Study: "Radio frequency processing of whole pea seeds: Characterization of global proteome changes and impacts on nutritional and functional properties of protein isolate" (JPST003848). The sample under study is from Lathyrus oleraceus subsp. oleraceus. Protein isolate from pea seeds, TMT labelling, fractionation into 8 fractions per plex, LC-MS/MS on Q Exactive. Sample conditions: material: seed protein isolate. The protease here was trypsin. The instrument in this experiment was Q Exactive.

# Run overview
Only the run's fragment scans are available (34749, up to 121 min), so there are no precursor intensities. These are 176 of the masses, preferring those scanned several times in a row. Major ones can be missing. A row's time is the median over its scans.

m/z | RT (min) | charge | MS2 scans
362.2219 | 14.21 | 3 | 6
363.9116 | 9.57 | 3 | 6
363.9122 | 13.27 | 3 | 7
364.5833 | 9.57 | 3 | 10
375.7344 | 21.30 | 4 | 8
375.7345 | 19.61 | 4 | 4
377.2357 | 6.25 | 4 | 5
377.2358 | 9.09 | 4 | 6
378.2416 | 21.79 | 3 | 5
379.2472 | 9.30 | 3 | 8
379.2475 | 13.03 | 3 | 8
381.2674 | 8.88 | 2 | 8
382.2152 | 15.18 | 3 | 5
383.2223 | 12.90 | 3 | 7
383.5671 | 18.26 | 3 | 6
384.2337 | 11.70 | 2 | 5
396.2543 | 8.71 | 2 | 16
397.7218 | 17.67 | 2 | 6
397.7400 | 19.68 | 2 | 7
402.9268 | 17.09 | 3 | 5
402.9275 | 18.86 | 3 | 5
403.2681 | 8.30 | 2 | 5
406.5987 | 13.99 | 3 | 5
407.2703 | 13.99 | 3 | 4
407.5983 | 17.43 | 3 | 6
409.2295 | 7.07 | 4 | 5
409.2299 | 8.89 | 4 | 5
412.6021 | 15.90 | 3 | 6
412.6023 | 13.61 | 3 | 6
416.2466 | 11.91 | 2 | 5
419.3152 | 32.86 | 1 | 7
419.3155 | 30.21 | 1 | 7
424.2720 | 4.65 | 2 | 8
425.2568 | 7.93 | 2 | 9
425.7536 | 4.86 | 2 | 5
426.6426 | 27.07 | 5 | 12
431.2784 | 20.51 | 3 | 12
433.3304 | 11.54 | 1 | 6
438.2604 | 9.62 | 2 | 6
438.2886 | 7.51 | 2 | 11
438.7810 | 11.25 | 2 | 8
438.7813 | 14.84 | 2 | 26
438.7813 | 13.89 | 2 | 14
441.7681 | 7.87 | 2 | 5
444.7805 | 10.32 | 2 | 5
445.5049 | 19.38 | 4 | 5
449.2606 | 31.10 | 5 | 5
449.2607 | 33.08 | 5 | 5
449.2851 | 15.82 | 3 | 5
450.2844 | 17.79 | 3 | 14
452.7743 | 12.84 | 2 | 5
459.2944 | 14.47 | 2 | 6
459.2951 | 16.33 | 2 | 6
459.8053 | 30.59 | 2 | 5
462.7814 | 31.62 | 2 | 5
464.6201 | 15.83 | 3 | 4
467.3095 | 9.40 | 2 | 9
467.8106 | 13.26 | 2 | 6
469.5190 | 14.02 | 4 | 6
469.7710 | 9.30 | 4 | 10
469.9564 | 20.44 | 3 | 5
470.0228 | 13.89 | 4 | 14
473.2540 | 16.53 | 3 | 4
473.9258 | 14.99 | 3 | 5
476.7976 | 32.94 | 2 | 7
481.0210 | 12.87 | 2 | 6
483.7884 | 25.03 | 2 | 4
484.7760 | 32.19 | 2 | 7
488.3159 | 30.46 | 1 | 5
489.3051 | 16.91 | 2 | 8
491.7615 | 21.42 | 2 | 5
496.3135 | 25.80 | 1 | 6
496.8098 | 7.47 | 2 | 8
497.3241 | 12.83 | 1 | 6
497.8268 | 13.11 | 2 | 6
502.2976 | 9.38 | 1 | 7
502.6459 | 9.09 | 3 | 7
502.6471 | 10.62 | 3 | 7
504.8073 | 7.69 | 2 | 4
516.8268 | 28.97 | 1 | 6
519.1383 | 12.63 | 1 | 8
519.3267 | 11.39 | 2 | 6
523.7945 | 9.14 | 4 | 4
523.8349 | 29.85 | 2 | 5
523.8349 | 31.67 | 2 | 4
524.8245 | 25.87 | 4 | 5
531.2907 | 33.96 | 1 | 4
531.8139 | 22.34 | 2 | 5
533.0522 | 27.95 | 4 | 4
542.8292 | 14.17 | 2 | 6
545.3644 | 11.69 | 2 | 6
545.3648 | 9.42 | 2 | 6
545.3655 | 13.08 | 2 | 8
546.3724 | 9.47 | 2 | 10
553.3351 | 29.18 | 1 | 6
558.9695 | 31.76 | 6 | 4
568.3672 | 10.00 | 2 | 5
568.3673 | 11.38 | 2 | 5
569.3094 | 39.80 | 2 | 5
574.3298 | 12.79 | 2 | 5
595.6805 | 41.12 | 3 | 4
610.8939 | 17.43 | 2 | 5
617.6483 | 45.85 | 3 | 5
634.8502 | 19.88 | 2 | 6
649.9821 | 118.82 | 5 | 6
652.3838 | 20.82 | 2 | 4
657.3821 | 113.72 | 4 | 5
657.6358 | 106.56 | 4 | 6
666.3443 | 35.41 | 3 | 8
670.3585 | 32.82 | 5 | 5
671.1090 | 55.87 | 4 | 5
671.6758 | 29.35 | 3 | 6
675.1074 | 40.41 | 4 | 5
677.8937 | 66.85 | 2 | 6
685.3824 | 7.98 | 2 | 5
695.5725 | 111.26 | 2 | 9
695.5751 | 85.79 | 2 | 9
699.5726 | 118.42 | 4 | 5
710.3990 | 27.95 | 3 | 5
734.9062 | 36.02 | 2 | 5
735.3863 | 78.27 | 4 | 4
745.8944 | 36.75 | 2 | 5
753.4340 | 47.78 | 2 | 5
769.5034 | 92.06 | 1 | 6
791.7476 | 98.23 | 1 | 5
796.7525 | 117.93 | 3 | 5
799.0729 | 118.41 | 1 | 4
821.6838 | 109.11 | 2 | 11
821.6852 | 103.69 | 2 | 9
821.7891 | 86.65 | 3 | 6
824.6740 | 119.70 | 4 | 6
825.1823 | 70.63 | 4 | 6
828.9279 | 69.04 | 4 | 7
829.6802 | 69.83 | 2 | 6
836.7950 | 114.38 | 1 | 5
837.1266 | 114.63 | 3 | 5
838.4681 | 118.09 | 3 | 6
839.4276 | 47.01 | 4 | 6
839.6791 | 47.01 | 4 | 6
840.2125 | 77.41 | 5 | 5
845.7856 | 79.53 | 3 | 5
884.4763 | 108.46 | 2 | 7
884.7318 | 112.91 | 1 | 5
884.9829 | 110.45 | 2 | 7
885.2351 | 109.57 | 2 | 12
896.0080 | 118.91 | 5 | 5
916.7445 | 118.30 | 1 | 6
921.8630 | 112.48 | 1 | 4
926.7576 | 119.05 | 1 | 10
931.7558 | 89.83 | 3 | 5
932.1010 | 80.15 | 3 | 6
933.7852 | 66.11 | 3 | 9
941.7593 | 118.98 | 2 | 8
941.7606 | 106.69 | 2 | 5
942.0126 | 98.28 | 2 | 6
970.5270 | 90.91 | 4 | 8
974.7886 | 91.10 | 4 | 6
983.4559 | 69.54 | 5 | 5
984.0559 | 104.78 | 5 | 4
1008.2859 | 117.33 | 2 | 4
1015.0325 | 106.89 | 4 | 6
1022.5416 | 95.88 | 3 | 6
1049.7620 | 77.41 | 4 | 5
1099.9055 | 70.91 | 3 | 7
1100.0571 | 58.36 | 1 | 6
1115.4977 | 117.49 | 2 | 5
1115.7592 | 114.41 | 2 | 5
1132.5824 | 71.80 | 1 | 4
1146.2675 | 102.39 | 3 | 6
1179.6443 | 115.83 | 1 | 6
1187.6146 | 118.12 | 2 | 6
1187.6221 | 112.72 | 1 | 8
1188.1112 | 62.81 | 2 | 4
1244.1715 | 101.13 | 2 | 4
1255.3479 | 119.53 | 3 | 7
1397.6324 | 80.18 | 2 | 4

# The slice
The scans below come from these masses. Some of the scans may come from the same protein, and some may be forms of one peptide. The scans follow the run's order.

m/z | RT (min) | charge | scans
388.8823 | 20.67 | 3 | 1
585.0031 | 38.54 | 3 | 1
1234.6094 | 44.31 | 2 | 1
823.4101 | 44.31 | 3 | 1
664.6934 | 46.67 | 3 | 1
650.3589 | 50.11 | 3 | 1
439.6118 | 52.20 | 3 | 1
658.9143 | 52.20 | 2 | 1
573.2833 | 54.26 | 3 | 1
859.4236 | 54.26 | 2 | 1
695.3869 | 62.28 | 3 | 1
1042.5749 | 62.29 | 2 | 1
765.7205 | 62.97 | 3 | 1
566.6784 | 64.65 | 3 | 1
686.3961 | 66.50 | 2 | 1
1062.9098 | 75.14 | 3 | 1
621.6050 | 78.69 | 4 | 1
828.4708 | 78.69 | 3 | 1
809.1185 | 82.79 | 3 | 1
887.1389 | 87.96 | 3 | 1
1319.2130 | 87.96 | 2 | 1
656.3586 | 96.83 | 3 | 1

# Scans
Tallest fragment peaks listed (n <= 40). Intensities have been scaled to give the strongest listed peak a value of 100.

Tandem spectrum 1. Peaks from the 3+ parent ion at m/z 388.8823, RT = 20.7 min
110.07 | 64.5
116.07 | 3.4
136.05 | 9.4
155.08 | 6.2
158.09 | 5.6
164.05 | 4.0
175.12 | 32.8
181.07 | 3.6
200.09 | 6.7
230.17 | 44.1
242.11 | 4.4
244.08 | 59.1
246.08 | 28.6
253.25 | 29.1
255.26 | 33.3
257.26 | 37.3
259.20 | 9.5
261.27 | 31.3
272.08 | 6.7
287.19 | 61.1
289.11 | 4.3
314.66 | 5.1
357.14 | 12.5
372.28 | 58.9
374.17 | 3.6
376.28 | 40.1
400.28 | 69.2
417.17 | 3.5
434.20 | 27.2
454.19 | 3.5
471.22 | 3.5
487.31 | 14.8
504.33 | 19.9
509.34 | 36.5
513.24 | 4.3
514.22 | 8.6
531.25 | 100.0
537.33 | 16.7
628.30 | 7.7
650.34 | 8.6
Peak identities: 175.12: y1 +R, 434.20: y4 +GSD, 531.25: y5 +P, 628.30: y6 +P, 314.66: y6^2, 287.19: b1 +[TMT6plex]-G, 400.28: b2 +L, 537.33: b3 +H, 158.09: y1-17, 417.17: y4-17, 513.24: y5-18, 514.22: y5-17, 259.20: a1, 372.28: a2, 509.34: a3, 155.08: int. PG, 242.11: int. PGS, 357.14: int. PGSD, 454.19: int. PPGSD, 110.07: immonium H, 230.17: tag ion
Top candidate: [TMT6plex]-GLHPPGSDR (prob. 0.99)

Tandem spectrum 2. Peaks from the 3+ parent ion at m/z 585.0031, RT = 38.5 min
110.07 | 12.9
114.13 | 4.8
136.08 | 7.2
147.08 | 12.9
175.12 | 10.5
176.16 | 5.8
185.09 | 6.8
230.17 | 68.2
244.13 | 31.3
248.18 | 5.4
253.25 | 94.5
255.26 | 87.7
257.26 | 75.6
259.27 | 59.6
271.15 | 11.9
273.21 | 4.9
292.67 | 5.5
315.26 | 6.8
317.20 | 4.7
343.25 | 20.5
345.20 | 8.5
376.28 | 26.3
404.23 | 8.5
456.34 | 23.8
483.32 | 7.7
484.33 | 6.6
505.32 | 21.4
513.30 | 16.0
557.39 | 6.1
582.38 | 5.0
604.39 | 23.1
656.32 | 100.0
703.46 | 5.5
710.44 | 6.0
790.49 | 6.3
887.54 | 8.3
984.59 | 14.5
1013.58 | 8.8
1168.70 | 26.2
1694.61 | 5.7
Peak identities: 376.28: y1 +K[TMT6plex], 505.32: y2 +E, 604.39: y3 +V, 703.46: y4 +V, 790.49: y5 +S, 887.54: y6 +P, 984.59: y7 +P, 317.20: b1 +[TMT6plex]-S, 404.23: b2 +S, 271.15: b3^2 +H, 656.32: b4 +D, 513.30: a3, 110.07: immonium H, 230.17: tag ion
Top candidate: [TMT6plex]-SSHDIPPSVVEK[TMT6plex] (prob. 0.99)

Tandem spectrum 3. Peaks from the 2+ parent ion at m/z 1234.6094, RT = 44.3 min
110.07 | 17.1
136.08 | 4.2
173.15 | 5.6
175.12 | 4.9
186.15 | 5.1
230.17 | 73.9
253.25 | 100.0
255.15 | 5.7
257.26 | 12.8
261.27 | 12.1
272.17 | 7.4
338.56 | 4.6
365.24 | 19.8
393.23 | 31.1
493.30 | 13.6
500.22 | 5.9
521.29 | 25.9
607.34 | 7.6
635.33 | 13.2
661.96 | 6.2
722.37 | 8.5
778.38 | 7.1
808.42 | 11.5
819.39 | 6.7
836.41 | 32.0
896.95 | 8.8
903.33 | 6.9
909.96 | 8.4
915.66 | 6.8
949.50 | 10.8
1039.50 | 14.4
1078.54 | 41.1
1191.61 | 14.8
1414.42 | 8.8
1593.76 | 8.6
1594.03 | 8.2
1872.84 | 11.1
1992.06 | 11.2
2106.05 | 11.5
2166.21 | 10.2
Peak identities: 175.12: y1 +R, 272.17: y2 +P, 778.38: y6, 1039.50: y8 +FN, 393.23: b1 +[TMT6plex]-Y, 521.29: b2 +Q, 635.33: b3 +N, 722.37: b4 +S, 836.41: b5 +N, 949.50: b6 +I, 1078.54: b7 +E, 1191.61: b8 +I, 909.96: b13^2, 255.15: y2-17, 819.39: b5-17, 365.24: a1, 493.30: a2, 607.34: a3, 808.42: a5, 500.22: int. HTFN, 110.07: immonium H, 136.08: immonium Y, 230.17: tag ion
Top candidate: [TMT6plex]-YQNSNIEIHTFNQSQYPR (prob. 0.99)

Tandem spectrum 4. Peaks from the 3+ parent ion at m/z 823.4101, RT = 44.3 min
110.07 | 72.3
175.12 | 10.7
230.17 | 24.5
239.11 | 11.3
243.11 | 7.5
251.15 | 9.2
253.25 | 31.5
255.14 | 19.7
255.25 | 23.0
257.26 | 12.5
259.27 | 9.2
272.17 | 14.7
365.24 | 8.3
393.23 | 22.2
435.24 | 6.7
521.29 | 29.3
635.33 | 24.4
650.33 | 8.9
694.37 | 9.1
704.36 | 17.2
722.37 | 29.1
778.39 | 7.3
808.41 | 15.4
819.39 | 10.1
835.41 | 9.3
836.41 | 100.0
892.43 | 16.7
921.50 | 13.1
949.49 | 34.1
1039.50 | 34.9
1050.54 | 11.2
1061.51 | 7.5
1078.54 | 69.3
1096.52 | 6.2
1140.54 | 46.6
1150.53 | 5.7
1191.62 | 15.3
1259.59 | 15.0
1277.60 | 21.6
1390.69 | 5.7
Same neutral mass as scan 3, in a different charge state and at about the same time. Recurring here: scan 3's b5, b6, b7, b8, y1, y2, y6 and y8.
Peak identities: 175.12: y1 +R, 272.17: y2 +P, 435.24: y3 +Y, 650.33: y5 +SQ, 778.39: y6 +Q, 892.43: y7 +N, 1039.50: y8 +F, 1140.54: y9 +T, 1277.60: y10 +H, 1390.69: y11 +I, 393.23: b1 +[TMT6plex]-Y, 521.29: b2 +Q, 635.33: b3 +N, 722.37: b4 +S, 836.41: b5 +N, 949.49: b6 +I, 1078.54: b7 +E, 1191.62: b8 +I, 255.14: y2-17, 1259.59: y10-18, 704.36: b4-18, 819.39: b5-17, 1061.51: b7-17, 365.24: a1, 694.37: a4, 808.41: a5, 921.50: a6, 1050.54: a7, 239.11: int. HT, 243.11: int. QN, 251.15: int. IH, 110.07: immonium H, 230.17: tag ion
Top candidate: [TMT6plex]-YQNSNIEIHTFNQSQYPR (prob. 0.99)

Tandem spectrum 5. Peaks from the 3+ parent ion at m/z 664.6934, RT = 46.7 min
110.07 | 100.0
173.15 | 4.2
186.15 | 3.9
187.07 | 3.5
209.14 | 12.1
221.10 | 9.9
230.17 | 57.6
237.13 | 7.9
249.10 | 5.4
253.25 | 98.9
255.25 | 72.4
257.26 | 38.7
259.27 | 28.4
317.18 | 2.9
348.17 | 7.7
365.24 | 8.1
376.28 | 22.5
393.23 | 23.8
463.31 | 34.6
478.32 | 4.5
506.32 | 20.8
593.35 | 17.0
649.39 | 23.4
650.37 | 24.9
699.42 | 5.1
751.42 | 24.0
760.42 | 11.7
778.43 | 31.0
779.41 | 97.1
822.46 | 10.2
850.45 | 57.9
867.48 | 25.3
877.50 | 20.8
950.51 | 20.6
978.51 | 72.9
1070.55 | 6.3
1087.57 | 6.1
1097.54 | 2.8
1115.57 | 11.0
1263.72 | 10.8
Peak identities: 376.28: y1 +K[TMT6plex], 463.31: y2 +S, 649.39: y3 +W, 778.43: y4 +E, 877.50: y5 +V, 393.23: b1 +[TMT6plex]-Y, 506.32: b2 +L, 593.35: b3 +S, 650.37: b4 +G, 779.41: b5 +E, 850.45: b6 +A, 978.51: b7 +Q, 1115.57: b8 +H, 760.42: y4-18, 365.24: a1, 478.32: a2, 751.42: a5, 822.46: a6, 950.51: a7, 1087.57: a8, 187.07: int. GE, 209.14: int. HV-28, 237.13: int. HV, 110.07: immonium H, 230.17: tag ion
Top candidate: [TMT6plex]-YLSGEAQHVEWSK[TMT6plex] (prob. 0.99)

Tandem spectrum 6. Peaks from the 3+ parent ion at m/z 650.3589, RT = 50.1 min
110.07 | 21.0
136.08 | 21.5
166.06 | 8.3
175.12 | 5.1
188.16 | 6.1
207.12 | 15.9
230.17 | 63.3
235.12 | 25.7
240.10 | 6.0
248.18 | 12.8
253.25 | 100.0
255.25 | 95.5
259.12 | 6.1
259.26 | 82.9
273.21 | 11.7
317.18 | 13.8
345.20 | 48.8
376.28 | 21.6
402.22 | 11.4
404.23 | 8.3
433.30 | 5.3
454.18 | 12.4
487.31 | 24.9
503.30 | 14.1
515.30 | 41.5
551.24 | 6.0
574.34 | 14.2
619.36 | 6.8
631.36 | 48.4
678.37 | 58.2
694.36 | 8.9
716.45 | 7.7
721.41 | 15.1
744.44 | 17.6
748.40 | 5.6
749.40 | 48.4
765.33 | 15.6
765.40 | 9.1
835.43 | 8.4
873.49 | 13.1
Peak identities: 376.28: y1 +K[TMT6plex], 619.36: y3 +NE, 748.40: y4 +E, 835.43: y5 +S, 404.23: b2 +[TMT6plex]-SS, 503.30: b3 +V, 574.34: b4 +A, 631.36: b5 +G, 744.44: b6 +L, 873.49: b7 +E, 487.31: y2-18, 716.45: a6, 230.17: tag ion
Top candidate: [TMT6plex]-SSVAGLEQISENEK[TMT6plex] (prob. 0.99)

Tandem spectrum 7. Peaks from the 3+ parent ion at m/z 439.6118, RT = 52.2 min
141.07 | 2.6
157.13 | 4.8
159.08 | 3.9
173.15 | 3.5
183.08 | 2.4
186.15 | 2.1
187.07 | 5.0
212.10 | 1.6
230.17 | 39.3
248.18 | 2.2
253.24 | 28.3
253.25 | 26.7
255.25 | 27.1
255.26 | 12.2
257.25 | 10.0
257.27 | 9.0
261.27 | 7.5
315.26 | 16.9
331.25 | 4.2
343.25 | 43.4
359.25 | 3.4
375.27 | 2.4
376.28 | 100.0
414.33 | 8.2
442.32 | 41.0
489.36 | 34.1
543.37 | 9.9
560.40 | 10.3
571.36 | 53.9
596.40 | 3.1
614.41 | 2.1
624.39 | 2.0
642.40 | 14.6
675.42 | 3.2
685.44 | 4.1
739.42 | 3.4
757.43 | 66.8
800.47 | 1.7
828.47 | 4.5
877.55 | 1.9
Peak identities: 376.28: y1 +K[TMT6plex], 489.36: y2 +L, 560.40: y3 +A, 675.42: y4 +D, 343.25: b1 +[TMT6plex]-L, 442.32: b2 +V, 571.36: b3 +E, 642.40: b4 +A, 757.43: b5 +D, 828.47: b6 +A, 359.25: y1-17, 624.39: b4-18, 739.42: b5-18, 315.26: a1, 414.33: a2, 543.37: a3, 614.41: a4, 800.47: a6, 159.08: int. AD-28, 187.07: int. AD, 230.17: tag ion
Top candidate: [TMT6plex]-LVEADALK[TMT6plex] (prob. 0.99)

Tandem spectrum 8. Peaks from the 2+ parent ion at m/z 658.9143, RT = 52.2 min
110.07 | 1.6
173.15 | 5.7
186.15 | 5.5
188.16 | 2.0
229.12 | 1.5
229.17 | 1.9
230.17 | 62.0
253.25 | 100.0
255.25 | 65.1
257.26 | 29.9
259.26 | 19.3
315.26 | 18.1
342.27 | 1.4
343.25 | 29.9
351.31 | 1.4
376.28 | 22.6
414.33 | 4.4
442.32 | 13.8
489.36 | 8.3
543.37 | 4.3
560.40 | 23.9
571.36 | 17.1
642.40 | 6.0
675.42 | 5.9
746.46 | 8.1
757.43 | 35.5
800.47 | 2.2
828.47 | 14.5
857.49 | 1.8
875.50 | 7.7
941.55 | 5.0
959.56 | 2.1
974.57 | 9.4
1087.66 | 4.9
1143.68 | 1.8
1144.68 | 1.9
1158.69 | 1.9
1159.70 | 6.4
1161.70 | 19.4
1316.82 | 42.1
Same neutral mass as scan 7, at another charge and at about the same time. Shared peaks include that scan's b3, b4, b5, b6, y1, y2, y3 and y4.
Peak identities: 376.28: y1 +K[TMT6plex], 489.36: y2 +L, 560.40: y3 +A, 675.42: y4 +D, 746.46: y5 +A, 875.50: y6 +E, 974.57: y7 +V, 343.25: b1 +[TMT6plex]-L, 442.32: b2 +V, 571.36: b3 +E, 642.40: b4 +A, 757.43: b5 +D, 828.47: b6 +A, 941.55: b7 +L, 857.49: y6-18, 315.26: a1, 414.33: a2, 543.37: a3, 800.47: a6, 1316.82: prec, 230.17: tag ion
Top candidate: [TMT6plex]-LVEADALK[TMT6plex] (prob. 0.99)

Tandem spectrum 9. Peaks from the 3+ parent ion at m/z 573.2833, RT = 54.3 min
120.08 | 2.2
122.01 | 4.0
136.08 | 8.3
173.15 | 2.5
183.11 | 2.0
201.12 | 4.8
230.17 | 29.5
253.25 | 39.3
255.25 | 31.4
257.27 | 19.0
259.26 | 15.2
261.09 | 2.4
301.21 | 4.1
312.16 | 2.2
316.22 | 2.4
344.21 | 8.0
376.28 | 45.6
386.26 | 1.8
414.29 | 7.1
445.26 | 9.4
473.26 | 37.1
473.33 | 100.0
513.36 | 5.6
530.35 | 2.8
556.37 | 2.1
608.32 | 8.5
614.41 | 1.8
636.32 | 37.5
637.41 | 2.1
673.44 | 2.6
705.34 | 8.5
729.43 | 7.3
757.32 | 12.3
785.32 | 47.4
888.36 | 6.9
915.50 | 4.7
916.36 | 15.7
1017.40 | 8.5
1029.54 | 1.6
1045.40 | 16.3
Peak identities: 376.28: y1 +K[+229.1629], 473.33: y2 +P, 673.44: y4 +VT, 344.21: b1 +[+229.1629]-N, 473.26: b2 +E, 636.32: b3 +Y, 785.32: b4 +C[+45.9877], 916.36: b5 +M, 1045.40: b6 +E, 556.37: y3-18, 316.22: a1, 445.26: a2, 608.32: a3, 757.32: a4, 888.36: a5, 1017.40: a6, 183.11: int. VT-18, 201.12: int. VT, 261.09: int. ME, 136.08: immonium Y, 230.17: tag ion
Top candidate: [+229.1629]-NEYC[+45.9877]MEVTPK[+229.1629] (prob. 0.90)
Probable co-eluting peptide: [TMT6plex]-ALVTDADNLTPK[TMT6plex] [z=3] - 414.29: b2, 513.36: b3, 614.41: b4, 729.43: b5, 915.50: b7, 1029.54: b8

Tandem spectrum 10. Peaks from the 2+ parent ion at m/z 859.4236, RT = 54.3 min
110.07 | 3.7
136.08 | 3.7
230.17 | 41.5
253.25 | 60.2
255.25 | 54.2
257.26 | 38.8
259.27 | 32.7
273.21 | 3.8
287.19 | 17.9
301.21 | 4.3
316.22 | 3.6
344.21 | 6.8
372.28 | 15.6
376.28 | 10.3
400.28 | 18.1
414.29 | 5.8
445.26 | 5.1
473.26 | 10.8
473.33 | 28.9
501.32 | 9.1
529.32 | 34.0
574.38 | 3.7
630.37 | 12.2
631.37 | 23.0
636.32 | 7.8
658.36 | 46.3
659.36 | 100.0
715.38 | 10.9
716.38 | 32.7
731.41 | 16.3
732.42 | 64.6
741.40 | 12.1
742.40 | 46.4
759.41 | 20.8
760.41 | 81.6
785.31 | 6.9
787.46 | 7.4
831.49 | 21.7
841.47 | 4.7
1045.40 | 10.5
Same neutral mass as scan 9, in a different charge state and at about the same time. Recurring here: that scan's b1, b2, b3, b4, b6, y1 and y2.
Peak identities: 376.28: y1 +K[+229.1629], 473.33: y2 +P, 574.38: y3 +T, 344.21: b1 +[+229.1629]-N, 473.26: b2 +E, 636.32: b3 +Y, 785.31: b4 +C[+45.9877], 1045.40: b6 +ME, 316.22: a1, 445.26: a2, 136.08: immonium Y, 230.17: tag ion
Top candidate: [+229.1629]-NEYC[+45.9877]MEVTPK[+229.1629] (prob. 0.90)

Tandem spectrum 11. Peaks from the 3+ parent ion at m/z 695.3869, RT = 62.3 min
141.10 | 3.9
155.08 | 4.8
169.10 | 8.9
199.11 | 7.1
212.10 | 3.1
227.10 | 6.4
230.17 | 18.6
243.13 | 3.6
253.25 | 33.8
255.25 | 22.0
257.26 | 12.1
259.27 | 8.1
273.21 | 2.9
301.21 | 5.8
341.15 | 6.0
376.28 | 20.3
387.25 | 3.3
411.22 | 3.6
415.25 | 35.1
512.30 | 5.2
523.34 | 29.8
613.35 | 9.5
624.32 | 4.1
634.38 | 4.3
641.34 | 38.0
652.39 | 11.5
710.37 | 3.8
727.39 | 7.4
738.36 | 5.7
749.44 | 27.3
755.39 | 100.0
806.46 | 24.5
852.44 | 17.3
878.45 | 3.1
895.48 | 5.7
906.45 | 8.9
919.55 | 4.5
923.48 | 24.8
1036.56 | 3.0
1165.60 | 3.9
Peak identities: 376.28: y1 +K[TMT6plex], 523.34: y2 +F, 652.39: y3 +E, 749.44: y4 +P, 806.46: y5 +G, 919.55: y6 +L, 301.21: b1 +[TMT6plex]-A, 415.25: b2 +N, 512.30: b3 +P, 641.34: b4 +E, 755.39: b5 +N, 852.44: b6 +P, 923.48: b7 +A, 1036.56: b8 +I, 1165.60: b9 +E, 634.38: y3-18, 624.32: b4-17, 738.36: b5-17, 906.45: b7-17, 273.21: a1, 387.25: a2, 613.35: a4, 727.39: a5, 895.48: a7, 141.10: int. PA-28, 155.08: int. GP, 169.10: int. PA, 199.11: int. PE-28, 212.10: int. NP, 227.10: int. PE, 243.13: int. IE, 341.15: int. NPE, 411.22: int. PAIE, 230.17: tag ion
Top candidate: [TMT6plex]-ANPENPAIELGPEFK[TMT6plex] (prob. 0.99)

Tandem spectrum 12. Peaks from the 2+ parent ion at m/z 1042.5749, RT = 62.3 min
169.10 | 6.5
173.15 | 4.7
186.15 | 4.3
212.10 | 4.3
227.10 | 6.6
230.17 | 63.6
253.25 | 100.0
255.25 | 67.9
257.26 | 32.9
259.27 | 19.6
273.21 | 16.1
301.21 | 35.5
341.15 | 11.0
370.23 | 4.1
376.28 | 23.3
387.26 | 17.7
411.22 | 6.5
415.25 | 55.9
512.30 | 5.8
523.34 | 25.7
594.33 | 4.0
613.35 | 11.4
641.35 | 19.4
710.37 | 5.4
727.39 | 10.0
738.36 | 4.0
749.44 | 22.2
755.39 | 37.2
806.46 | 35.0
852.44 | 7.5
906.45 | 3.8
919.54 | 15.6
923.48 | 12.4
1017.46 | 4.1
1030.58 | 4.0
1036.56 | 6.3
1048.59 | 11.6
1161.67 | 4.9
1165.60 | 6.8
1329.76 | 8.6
Same neutral mass as scan 11, at another charge and at about the same time. Recurring here: scan 11's b7, b8, b9, y1, y2, y4, y5 and y6.
Peak identities: 376.28: y1 +K[TMT6plex], 523.34: y2 +F, 749.44: y4 +PE, 806.46: y5 +G, 919.54: y6 +L, 1048.59: y7 +E, 1161.67: y8 +I, 1329.76: y10 +PA, 301.21: b1 +[TMT6plex]-A, 415.25: b2 +N, 512.30: b3 +P, 641.35: b4 +E, 755.39: b5 +N, 852.44: b6 +P, 923.48: b7 +A, 1036.56: b8 +I, 1165.60: b9 +E, 1030.58: y7-18, 738.36: b5-17, 906.45: b7-17, 273.21: a1, 387.26: a2, 613.35: a4, 727.39: a5, 169.10: int. PA, 212.10: int. NP, 227.10: int. PE, 341.15: int. NPE, 411.22: int. PAIE, 230.17: tag ion
Top candidate: [TMT6plex]-ANPENPAIELGPEFK[TMT6plex] (prob. 0.99)

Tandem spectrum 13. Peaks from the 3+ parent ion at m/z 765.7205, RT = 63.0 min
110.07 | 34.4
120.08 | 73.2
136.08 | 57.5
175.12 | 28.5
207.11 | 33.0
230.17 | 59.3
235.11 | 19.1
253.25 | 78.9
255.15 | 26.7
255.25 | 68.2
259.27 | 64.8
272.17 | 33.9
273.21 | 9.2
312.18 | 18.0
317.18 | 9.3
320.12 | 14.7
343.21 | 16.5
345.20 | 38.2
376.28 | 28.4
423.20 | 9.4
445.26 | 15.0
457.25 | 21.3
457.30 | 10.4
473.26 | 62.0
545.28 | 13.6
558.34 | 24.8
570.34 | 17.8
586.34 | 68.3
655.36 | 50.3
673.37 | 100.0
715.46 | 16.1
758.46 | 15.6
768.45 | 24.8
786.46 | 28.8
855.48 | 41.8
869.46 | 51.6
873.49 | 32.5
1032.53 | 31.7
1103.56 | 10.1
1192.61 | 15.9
Peak identities: 175.12: y1 +R, 272.17: y2 +P, 343.21: y3 +A, 457.25: y4 +N, 570.34: y5 +I, 869.46: y8 +GNQ, 1032.53: y9 +Y, 1103.56: y10 +A, 345.20: b1 +[TMT6plex]-D, 473.26: b2 +Q, 586.34: b3 +I, 673.37: b4 +S, 786.46: b5 +I, 873.49: b6 +S, 1192.61: b9 +FGD, 255.15: y2-17, 655.36: b4-18, 768.45: b5-18, 855.48: b6-18, 445.26: a2, 558.34: a3, 758.46: a5, 207.11: int. SF-28, 235.11: int. SF, 320.12: int. FGD, 120.08: immonium F, 136.08: immonium Y, 230.17: tag ion
Top candidate: [TMT6plex]-DQISISFGDAYGNQINAPR (prob. 0.90)

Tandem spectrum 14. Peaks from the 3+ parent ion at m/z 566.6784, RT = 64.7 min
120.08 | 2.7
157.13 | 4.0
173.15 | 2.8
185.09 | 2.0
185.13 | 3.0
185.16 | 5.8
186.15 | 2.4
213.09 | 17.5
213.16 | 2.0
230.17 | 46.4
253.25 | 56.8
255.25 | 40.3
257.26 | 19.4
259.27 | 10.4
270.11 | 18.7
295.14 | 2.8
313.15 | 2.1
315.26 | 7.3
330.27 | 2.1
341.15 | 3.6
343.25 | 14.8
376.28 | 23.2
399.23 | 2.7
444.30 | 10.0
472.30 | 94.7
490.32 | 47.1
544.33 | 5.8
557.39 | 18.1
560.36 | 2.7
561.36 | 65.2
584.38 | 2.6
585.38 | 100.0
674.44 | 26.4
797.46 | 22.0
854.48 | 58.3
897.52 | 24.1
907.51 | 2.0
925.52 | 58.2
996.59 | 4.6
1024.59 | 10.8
Peak identities: 376.28: y1 +K[TMT6plex], 490.32: y2 +N, 561.36: y3 +A, 674.44: y4 +I, 343.25: b1 +[TMT6plex]-L, 472.30: b2 +E, 585.38: b3 +I, 797.46: b5 +PD, 854.48: b6 +G, 925.52: b7 +A, 1024.59: b8 +V, 544.33: y3-17, 907.51: b7-18, 315.26: a1, 444.30: a2, 557.39: a3, 897.52: a7, 996.59: a8, 157.13: int. IA-28, 185.09: int. PD-28, 185.13: int. IA, 185.16: int. VI-28, 213.09: int. PD, 213.16: int. VI, 270.11: int. PDG, 341.15: int. PDGA, 230.17: tag ion
Top candidate: [TMT6plex]-LEIPDGAVIANK[TMT6plex] (prob. 0.99)

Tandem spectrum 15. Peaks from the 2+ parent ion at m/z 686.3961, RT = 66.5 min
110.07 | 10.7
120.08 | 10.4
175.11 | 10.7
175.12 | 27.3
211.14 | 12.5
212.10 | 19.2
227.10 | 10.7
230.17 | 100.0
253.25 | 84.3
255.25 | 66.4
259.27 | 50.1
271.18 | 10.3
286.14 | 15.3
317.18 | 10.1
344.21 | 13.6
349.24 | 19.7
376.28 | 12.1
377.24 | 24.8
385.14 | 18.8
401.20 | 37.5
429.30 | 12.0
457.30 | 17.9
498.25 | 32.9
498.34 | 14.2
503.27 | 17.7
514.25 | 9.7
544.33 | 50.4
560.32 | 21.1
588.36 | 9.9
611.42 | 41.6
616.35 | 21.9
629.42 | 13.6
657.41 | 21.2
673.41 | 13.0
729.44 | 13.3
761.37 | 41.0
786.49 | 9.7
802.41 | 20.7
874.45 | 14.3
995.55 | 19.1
Peak identities: 175.12: y1 +R, 498.34: y4 +PII, 611.42: y5 +I, 995.55: y9, 377.24: b1 +[TMT6plex]-F, 761.37: b5, 874.45: b6 +I, 271.18: y2-17, 349.24: a1, 385.14: int. PGDD, 120.08: immonium F, 230.17: tag ion
Top candidate: [TMT6plex]-FPGDDIPIIR (prob. 0.90)

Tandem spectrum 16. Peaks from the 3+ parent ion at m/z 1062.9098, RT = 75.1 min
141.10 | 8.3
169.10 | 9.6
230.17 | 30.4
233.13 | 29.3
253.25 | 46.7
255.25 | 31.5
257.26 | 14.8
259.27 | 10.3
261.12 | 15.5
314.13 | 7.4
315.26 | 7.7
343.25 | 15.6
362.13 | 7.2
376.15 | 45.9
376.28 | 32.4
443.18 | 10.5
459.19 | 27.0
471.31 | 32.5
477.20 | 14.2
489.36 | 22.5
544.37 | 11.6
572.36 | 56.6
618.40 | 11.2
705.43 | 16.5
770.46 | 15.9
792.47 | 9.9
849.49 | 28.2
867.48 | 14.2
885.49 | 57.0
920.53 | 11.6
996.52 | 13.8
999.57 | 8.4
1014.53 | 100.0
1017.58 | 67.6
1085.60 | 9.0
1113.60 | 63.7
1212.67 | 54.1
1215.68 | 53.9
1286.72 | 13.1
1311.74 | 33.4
Peak identities: 376.28: y1 +K[TMT6plex], 489.36: y2 +I, 618.40: y3 +E, 705.43: y4 +S, 792.47: y5 +S, 849.49: y6 +G, 920.53: y7 +A, 1017.58: y8 +P, 1215.68: y10 +PT, 1286.72: y11 +A, 343.25: b1 +[TMT6plex]-I, 471.31: b2 +Q, 572.36: b3 +T, 770.46: b5 +PT, 885.49: b6 +D, 1014.53: b7 +E, 1113.60: b8 +V, 1212.67: b9 +V, 1311.74: b10 +V, 999.57: y8-18, 867.48: b6-18, 996.52: b7-18, 315.26: a1, 544.37: a3, 1085.60: a8, 141.10: int. AP-28, 169.10: int. AP, 233.13: int. PY-28, 261.12: int. PY, 314.13: int. PTD, 376.15: int. PYD, 443.18: int. PTDE, 477.20: int. PYDT, 230.17: tag ion
Top candidate: [TMT6plex]-IQTPTDEVVVPYDTLAPTPAGSSEIK[TMT6plex] (prob. 0.99)

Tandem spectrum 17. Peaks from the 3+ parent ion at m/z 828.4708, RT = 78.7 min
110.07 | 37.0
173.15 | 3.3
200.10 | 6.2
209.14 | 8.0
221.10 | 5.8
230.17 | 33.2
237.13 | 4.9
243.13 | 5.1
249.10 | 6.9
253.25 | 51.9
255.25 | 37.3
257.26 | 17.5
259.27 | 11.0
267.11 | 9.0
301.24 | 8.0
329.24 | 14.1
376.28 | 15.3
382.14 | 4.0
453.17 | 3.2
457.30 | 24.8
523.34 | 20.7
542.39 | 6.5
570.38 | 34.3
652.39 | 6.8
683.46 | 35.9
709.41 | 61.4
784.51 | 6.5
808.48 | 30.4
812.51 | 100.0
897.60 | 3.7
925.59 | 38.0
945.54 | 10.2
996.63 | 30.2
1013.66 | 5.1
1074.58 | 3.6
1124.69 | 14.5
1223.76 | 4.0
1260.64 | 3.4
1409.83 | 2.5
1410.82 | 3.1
Peak identities: 376.28: y1 +K[TMT6plex], 523.34: y2 +F, 652.39: y3 +E, 709.41: y4 +G, 808.48: y5 +V, 945.54: y6 +H, 1074.58: y7 +E, 1260.64: y9 +AD, 329.24: b1 +[TMT6plex]-V, 457.30: b2 +Q, 570.38: b3 +L, 683.46: b4 +L, 812.51: b5 +E, 925.59: b6 +I, 996.63: b7 +A, 1124.69: b8 +Q, 1223.76: b9 +V, 1409.83: b11 +AD, 301.24: a1, 542.39: a3, 784.51: a5, 897.60: a6, 200.10: int. AQ, 209.14: int. HV-28, 237.13: int. HV, 243.13: int. LE, 249.10: int. EH-18, 267.11: int. EH, 382.14: int. DEH, 453.17: int. ADEH, 110.07: immonium H, 230.17: tag ion, 1410.82: b11 13C
Top candidate: [TMT6plex]-VQLLEIAQVADEHVGEFK[TMT6plex] (prob. 0.99)

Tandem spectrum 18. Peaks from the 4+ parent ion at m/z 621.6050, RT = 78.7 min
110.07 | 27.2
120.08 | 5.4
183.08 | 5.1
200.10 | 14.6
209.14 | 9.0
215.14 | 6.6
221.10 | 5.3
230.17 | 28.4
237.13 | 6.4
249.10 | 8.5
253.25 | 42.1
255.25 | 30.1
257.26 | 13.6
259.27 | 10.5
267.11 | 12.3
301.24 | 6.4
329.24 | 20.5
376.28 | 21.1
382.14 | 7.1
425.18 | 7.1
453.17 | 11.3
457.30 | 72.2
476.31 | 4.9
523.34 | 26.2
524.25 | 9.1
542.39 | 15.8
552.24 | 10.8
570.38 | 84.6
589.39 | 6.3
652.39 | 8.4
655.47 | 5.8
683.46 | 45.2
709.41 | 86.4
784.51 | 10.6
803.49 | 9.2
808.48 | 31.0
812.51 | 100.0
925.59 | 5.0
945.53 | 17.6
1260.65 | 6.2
The same neutral mass as scan 17, at another charge and at about the same time. Shared peaks include that scan's b6, y1, y2, y3, y4, y5, y6 and y9.
Peak identities: 376.28: y1 +K[TMT6plex], 523.34: y2 +F, 652.39: y3 +E, 709.41: y4 +G, 808.48: y5 +V, 945.53: y6 +H, 1260.65: y9 +ADE, 329.24: b1 +[TMT6plex]-V, 457.30: b2 +Q, 570.38: b3 +L, 683.46: b4 +L, 812.51: b5 +E, 925.59: b6 +I, 301.24: a1, 542.39: a3, 655.47: a4, 784.51: a5, 200.10: int. AQ, 209.14: int. HV-28, 237.13: int. HV, 249.10: int. EH-18, 267.11: int. EH, 382.14: int. DEH, 453.17: int. ADEH, 110.07: immonium H, 120.08: immonium F, 230.17: tag ion
Top candidate: [TMT6plex]-VQLLEIAQVADEHVGEFK[TMT6plex] (prob. 0.99)

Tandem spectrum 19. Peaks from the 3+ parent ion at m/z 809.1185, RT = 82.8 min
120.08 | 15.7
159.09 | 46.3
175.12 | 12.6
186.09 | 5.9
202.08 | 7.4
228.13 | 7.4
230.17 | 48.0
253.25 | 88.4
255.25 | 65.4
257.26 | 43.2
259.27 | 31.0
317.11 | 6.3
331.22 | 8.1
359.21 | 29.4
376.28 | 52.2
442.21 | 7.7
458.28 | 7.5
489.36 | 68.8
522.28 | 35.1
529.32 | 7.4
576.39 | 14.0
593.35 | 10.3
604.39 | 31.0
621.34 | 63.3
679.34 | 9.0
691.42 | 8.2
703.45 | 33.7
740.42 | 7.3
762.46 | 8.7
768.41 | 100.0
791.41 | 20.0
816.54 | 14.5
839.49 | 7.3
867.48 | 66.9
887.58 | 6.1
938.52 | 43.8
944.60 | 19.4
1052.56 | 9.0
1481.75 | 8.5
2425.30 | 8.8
Peak identities: 376.28: y1 +K[TMT6plex], 489.36: y2 +L, 604.39: y3 +D, 703.45: y4 +V, 816.54: y5 +I, 887.58: y6 +A, 944.60: y7 +G, 359.21: b1 +[TMT6plex]-E, 522.28: b2 +Y, 621.34: b3 +V, 768.41: b4 +F, 867.48: b5 +V, 938.52: b6 +A, 1052.56: b7 +N, 1481.75: b11, 331.22: a1, 593.35: a3, 740.42: a4, 839.49: a5, 186.09: int. AN, 202.08: int. NS, 228.13: int. NL, 317.11: int. NSD, 120.08: immonium F, 230.17: tag ion
Top candidate: [TMT6plex]-EYVFVANSDNLGAIVDLK[TMT6plex] (prob. 0.70); alternatively [TMT6plex]-EYVFVANSDNLGALVDLK[TMT6plex] (prob. 0.30)

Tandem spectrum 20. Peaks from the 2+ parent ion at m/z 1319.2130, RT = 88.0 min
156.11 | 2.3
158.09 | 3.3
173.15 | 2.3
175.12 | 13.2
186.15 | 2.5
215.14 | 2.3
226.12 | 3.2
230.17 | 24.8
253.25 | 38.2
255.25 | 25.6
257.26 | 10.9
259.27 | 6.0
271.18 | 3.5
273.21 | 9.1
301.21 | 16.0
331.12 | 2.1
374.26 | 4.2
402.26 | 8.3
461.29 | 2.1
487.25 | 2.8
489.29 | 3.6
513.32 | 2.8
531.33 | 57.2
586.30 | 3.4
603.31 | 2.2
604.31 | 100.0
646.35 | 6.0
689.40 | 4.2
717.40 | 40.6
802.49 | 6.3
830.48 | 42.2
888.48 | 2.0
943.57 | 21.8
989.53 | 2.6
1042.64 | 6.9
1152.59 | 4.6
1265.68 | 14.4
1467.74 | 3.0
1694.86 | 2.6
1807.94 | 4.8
Peak identities: 175.12: y1 +R, 531.33: y5, 646.35: y6 +D, 888.48: y8 +LE, 989.53: y9 +T, 1152.59: y10 +Y, 1265.68: y11 +L, 1467.74: y13 +SD, 1694.86: y15 +VQ, 1807.94: y16 +L, 301.21: b1 +[TMT6plex]-A, 402.26: b2 +T, 489.29: b3 +S, 604.31: b4 +D, 717.40: b5 +L, 830.48: b6 +L, 943.57: b7 +L, 1042.64: b8 +V, 158.09: y1-17, 271.18: y2-17, 513.32: y5-18, 586.30: b4-18, 273.21: a1, 374.26: a2, 461.29: a3, 689.40: a5, 802.49: a6, 215.14: int. TL, 331.12: int. QSD, 230.17: tag ion
Top candidate: [TMT6plex]-ATSDLLLVQSDLYTLEDGSVIR (prob. 0.99)

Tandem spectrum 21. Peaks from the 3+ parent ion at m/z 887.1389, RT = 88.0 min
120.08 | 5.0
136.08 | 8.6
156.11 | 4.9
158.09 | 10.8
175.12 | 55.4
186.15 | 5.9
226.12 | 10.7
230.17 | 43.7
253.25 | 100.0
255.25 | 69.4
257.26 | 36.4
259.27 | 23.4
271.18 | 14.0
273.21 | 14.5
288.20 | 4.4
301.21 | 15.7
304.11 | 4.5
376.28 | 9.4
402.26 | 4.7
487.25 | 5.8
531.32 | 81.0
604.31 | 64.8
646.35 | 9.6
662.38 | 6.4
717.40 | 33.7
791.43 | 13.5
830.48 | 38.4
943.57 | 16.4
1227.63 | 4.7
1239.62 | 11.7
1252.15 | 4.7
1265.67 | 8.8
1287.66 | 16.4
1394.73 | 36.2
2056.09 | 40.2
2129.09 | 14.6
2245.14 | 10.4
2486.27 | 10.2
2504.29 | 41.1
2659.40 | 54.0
Compared with scan 20, the neutral mass is about 21.98 Da heavier. The peaks in common include that scan's b4, b5, b6, b7, y1, y5, y6 and y11.
Peak identities: 175.12: y1 +R, 288.20: y2 +I, 531.32: y5 +GSV, 646.35: y6 +D, 1265.67: y11, 2056.09: y18, 301.21: b1 +[TMT6plex]-A, 402.26: b2 +T, 604.31: b4 +SD, 717.40: b5 +L, 830.48: b6 +L, 943.57: b7 +L, 1394.73: b11, 2129.09: b17, 158.09: y1-17, 271.18: y2-17, 273.21: a1, 2659.40: prec, 304.11: int. TSD, 136.08: immonium Y, 230.17: tag ion
Top candidate: [TMT6plex]-ATSDLLLVQSDLYTLEDGSVIR plus a sodium ion in place of a proton (+21.982 Da), site not determined (prob. 0.90)

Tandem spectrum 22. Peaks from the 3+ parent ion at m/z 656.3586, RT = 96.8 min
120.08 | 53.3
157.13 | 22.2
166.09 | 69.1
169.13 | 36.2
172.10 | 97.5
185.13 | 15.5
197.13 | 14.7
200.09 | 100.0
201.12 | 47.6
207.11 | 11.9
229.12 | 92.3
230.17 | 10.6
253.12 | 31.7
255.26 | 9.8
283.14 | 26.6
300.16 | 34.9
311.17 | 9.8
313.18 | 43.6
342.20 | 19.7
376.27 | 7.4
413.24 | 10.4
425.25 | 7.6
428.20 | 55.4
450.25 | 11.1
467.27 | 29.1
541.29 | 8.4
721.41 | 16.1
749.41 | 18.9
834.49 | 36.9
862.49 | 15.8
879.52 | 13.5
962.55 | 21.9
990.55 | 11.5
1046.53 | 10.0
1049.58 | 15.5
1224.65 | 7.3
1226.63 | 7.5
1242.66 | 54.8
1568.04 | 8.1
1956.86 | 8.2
Peak identities: nothing assigned
Top candidate: unidentified

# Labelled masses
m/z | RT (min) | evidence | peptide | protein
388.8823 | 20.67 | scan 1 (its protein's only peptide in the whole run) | [TMT6plex]-GLHPPGSDR | Oleosin (A0A9D5APB8) (rests on one peptide)
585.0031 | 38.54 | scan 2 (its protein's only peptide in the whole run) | [TMT6plex]-SSHDIPPSVVEK[TMT6plex] | 4-hydroxy-tetrahydrodipicolinate synthase (A0A9D4XHV2) (rests on one peptide)
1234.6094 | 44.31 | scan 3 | [TMT6plex]-YQNSNIEIHTFNQSQYPR | UTP--glucose-1-phosphate uridylyltransferase (A0A9D4Y9Y0)
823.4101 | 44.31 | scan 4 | [TMT6plex]-YQNSNIEIHTFNQSQYPR | UTP--glucose-1-phosphate uridylyltransferase (A0A9D4Y9Y0)
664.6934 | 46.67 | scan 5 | [TMT6plex]-YLSGEAQHVEWSK[TMT6plex] | UTP--glucose-1-phosphate uridylyltransferase (A0A9D4Y9Y0)
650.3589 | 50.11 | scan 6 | [TMT6plex]-SSVAGLEQISENEK[TMT6plex] | UTP--glucose-1-phosphate uridylyltransferase (A0A9D4Y9Y0)
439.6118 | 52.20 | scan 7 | [TMT6plex]-LVEADALK[TMT6plex] | UTP--glucose-1-phosphate uridylyltransferase (A0A9D4Y9Y0)
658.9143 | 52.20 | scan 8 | [TMT6plex]-LVEADALK[TMT6plex] | UTP--glucose-1-phosphate uridylyltransferase (A0A9D4Y9Y0)
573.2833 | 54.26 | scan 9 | [+229.1629]-NEYC[+45.9877]MEVTPK[+229.1629] | UTP--glucose-1-phosphate uridylyltransferase (A0A9D4Y9Y0)
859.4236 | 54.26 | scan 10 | [+229.1629]-NEYC[+45.9877]MEVTPK[+229.1629] | UTP--glucose-1-phosphate uridylyltransferase (A0A9D4Y9Y0)
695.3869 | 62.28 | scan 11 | [TMT6plex]-ANPENPAIELGPEFK[TMT6plex] | UTP--glucose-1-phosphate uridylyltransferase (A0A9D4Y9Y0)
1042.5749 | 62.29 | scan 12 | [TMT6plex]-ANPENPAIELGPEFK[TMT6plex] | UTP--glucose-1-phosphate uridylyltransferase (A0A9D4Y9Y0)
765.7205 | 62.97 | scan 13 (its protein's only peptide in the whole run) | [TMT6plex]-DQISISFGDAYGNQINAPR | Embryo-specific protein ATS3B (A0A9D4WD52) (rests on one peptide)
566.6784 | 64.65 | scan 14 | [TMT6plex]-LEIPDGAVIANK[TMT6plex] | UTP--glucose-1-phosphate uridylyltransferase (A0A9D4Y9Y0)
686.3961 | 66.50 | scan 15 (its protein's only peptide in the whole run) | [TMT6plex]-FPGDDIPIIR | Elongation factor Tu (A0A9D4XX16) (rests on one peptide)
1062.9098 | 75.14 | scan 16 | [TMT6plex]-IQTPTDEVVVPYDTLAPTPAGSSEIK[TMT6plex] | UTP--glucose-1-phosphate uridylyltransferase (A0A9D4Y9Y0)
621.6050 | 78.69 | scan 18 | [TMT6plex]-VQLLEIAQVADEHVGEFK[TMT6plex] | UTP--glucose-1-phosphate uridylyltransferase (A0A9D4Y9Y0)
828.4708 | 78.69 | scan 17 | [TMT6plex]-VQLLEIAQVADEHVGEFK[TMT6plex] | UTP--glucose-1-phosphate uridylyltransferase (A0A9D4Y9Y0)
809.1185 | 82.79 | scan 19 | [TMT6plex]-EYVFVANSDNLGAIVDLK[TMT6plex] (I or L uncertain) | UTP--glucose-1-phosphate uridylyltransferase (A0A9D4Y9Y0)
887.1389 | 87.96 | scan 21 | [TMT6plex]-ATSDLLLVQSDLYTLEDGSVIR and a sodium ion in place of a proton (+21.982 Da), position not fixed by the fragments | UTP--glucose-1-phosphate uridylyltransferase (A0A9D4Y9Y0)
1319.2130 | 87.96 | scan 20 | [TMT6plex]-ATSDLLLVQSDLYTLEDGSVIR | UTP--glucose-1-phosphate uridylyltransferase (A0A9D4Y9Y0)
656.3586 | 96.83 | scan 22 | no label | -

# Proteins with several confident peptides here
- Scans 3, 4, 5, 6, 7, 8, 9, 10, 11, 12, 14, 16, 17, 18, 19, 20 and 21: 11 peptides of UTP--glucose-1-phosphate uridylyltransferase (KIW84_021447, A0A9D4Y9Y0). These scans cover residues 15-28, 38-76, 152-169, 216-233, 243-252, 269-286, 309-316, 363-384, 389-403 and 452-463 of its 471 residues.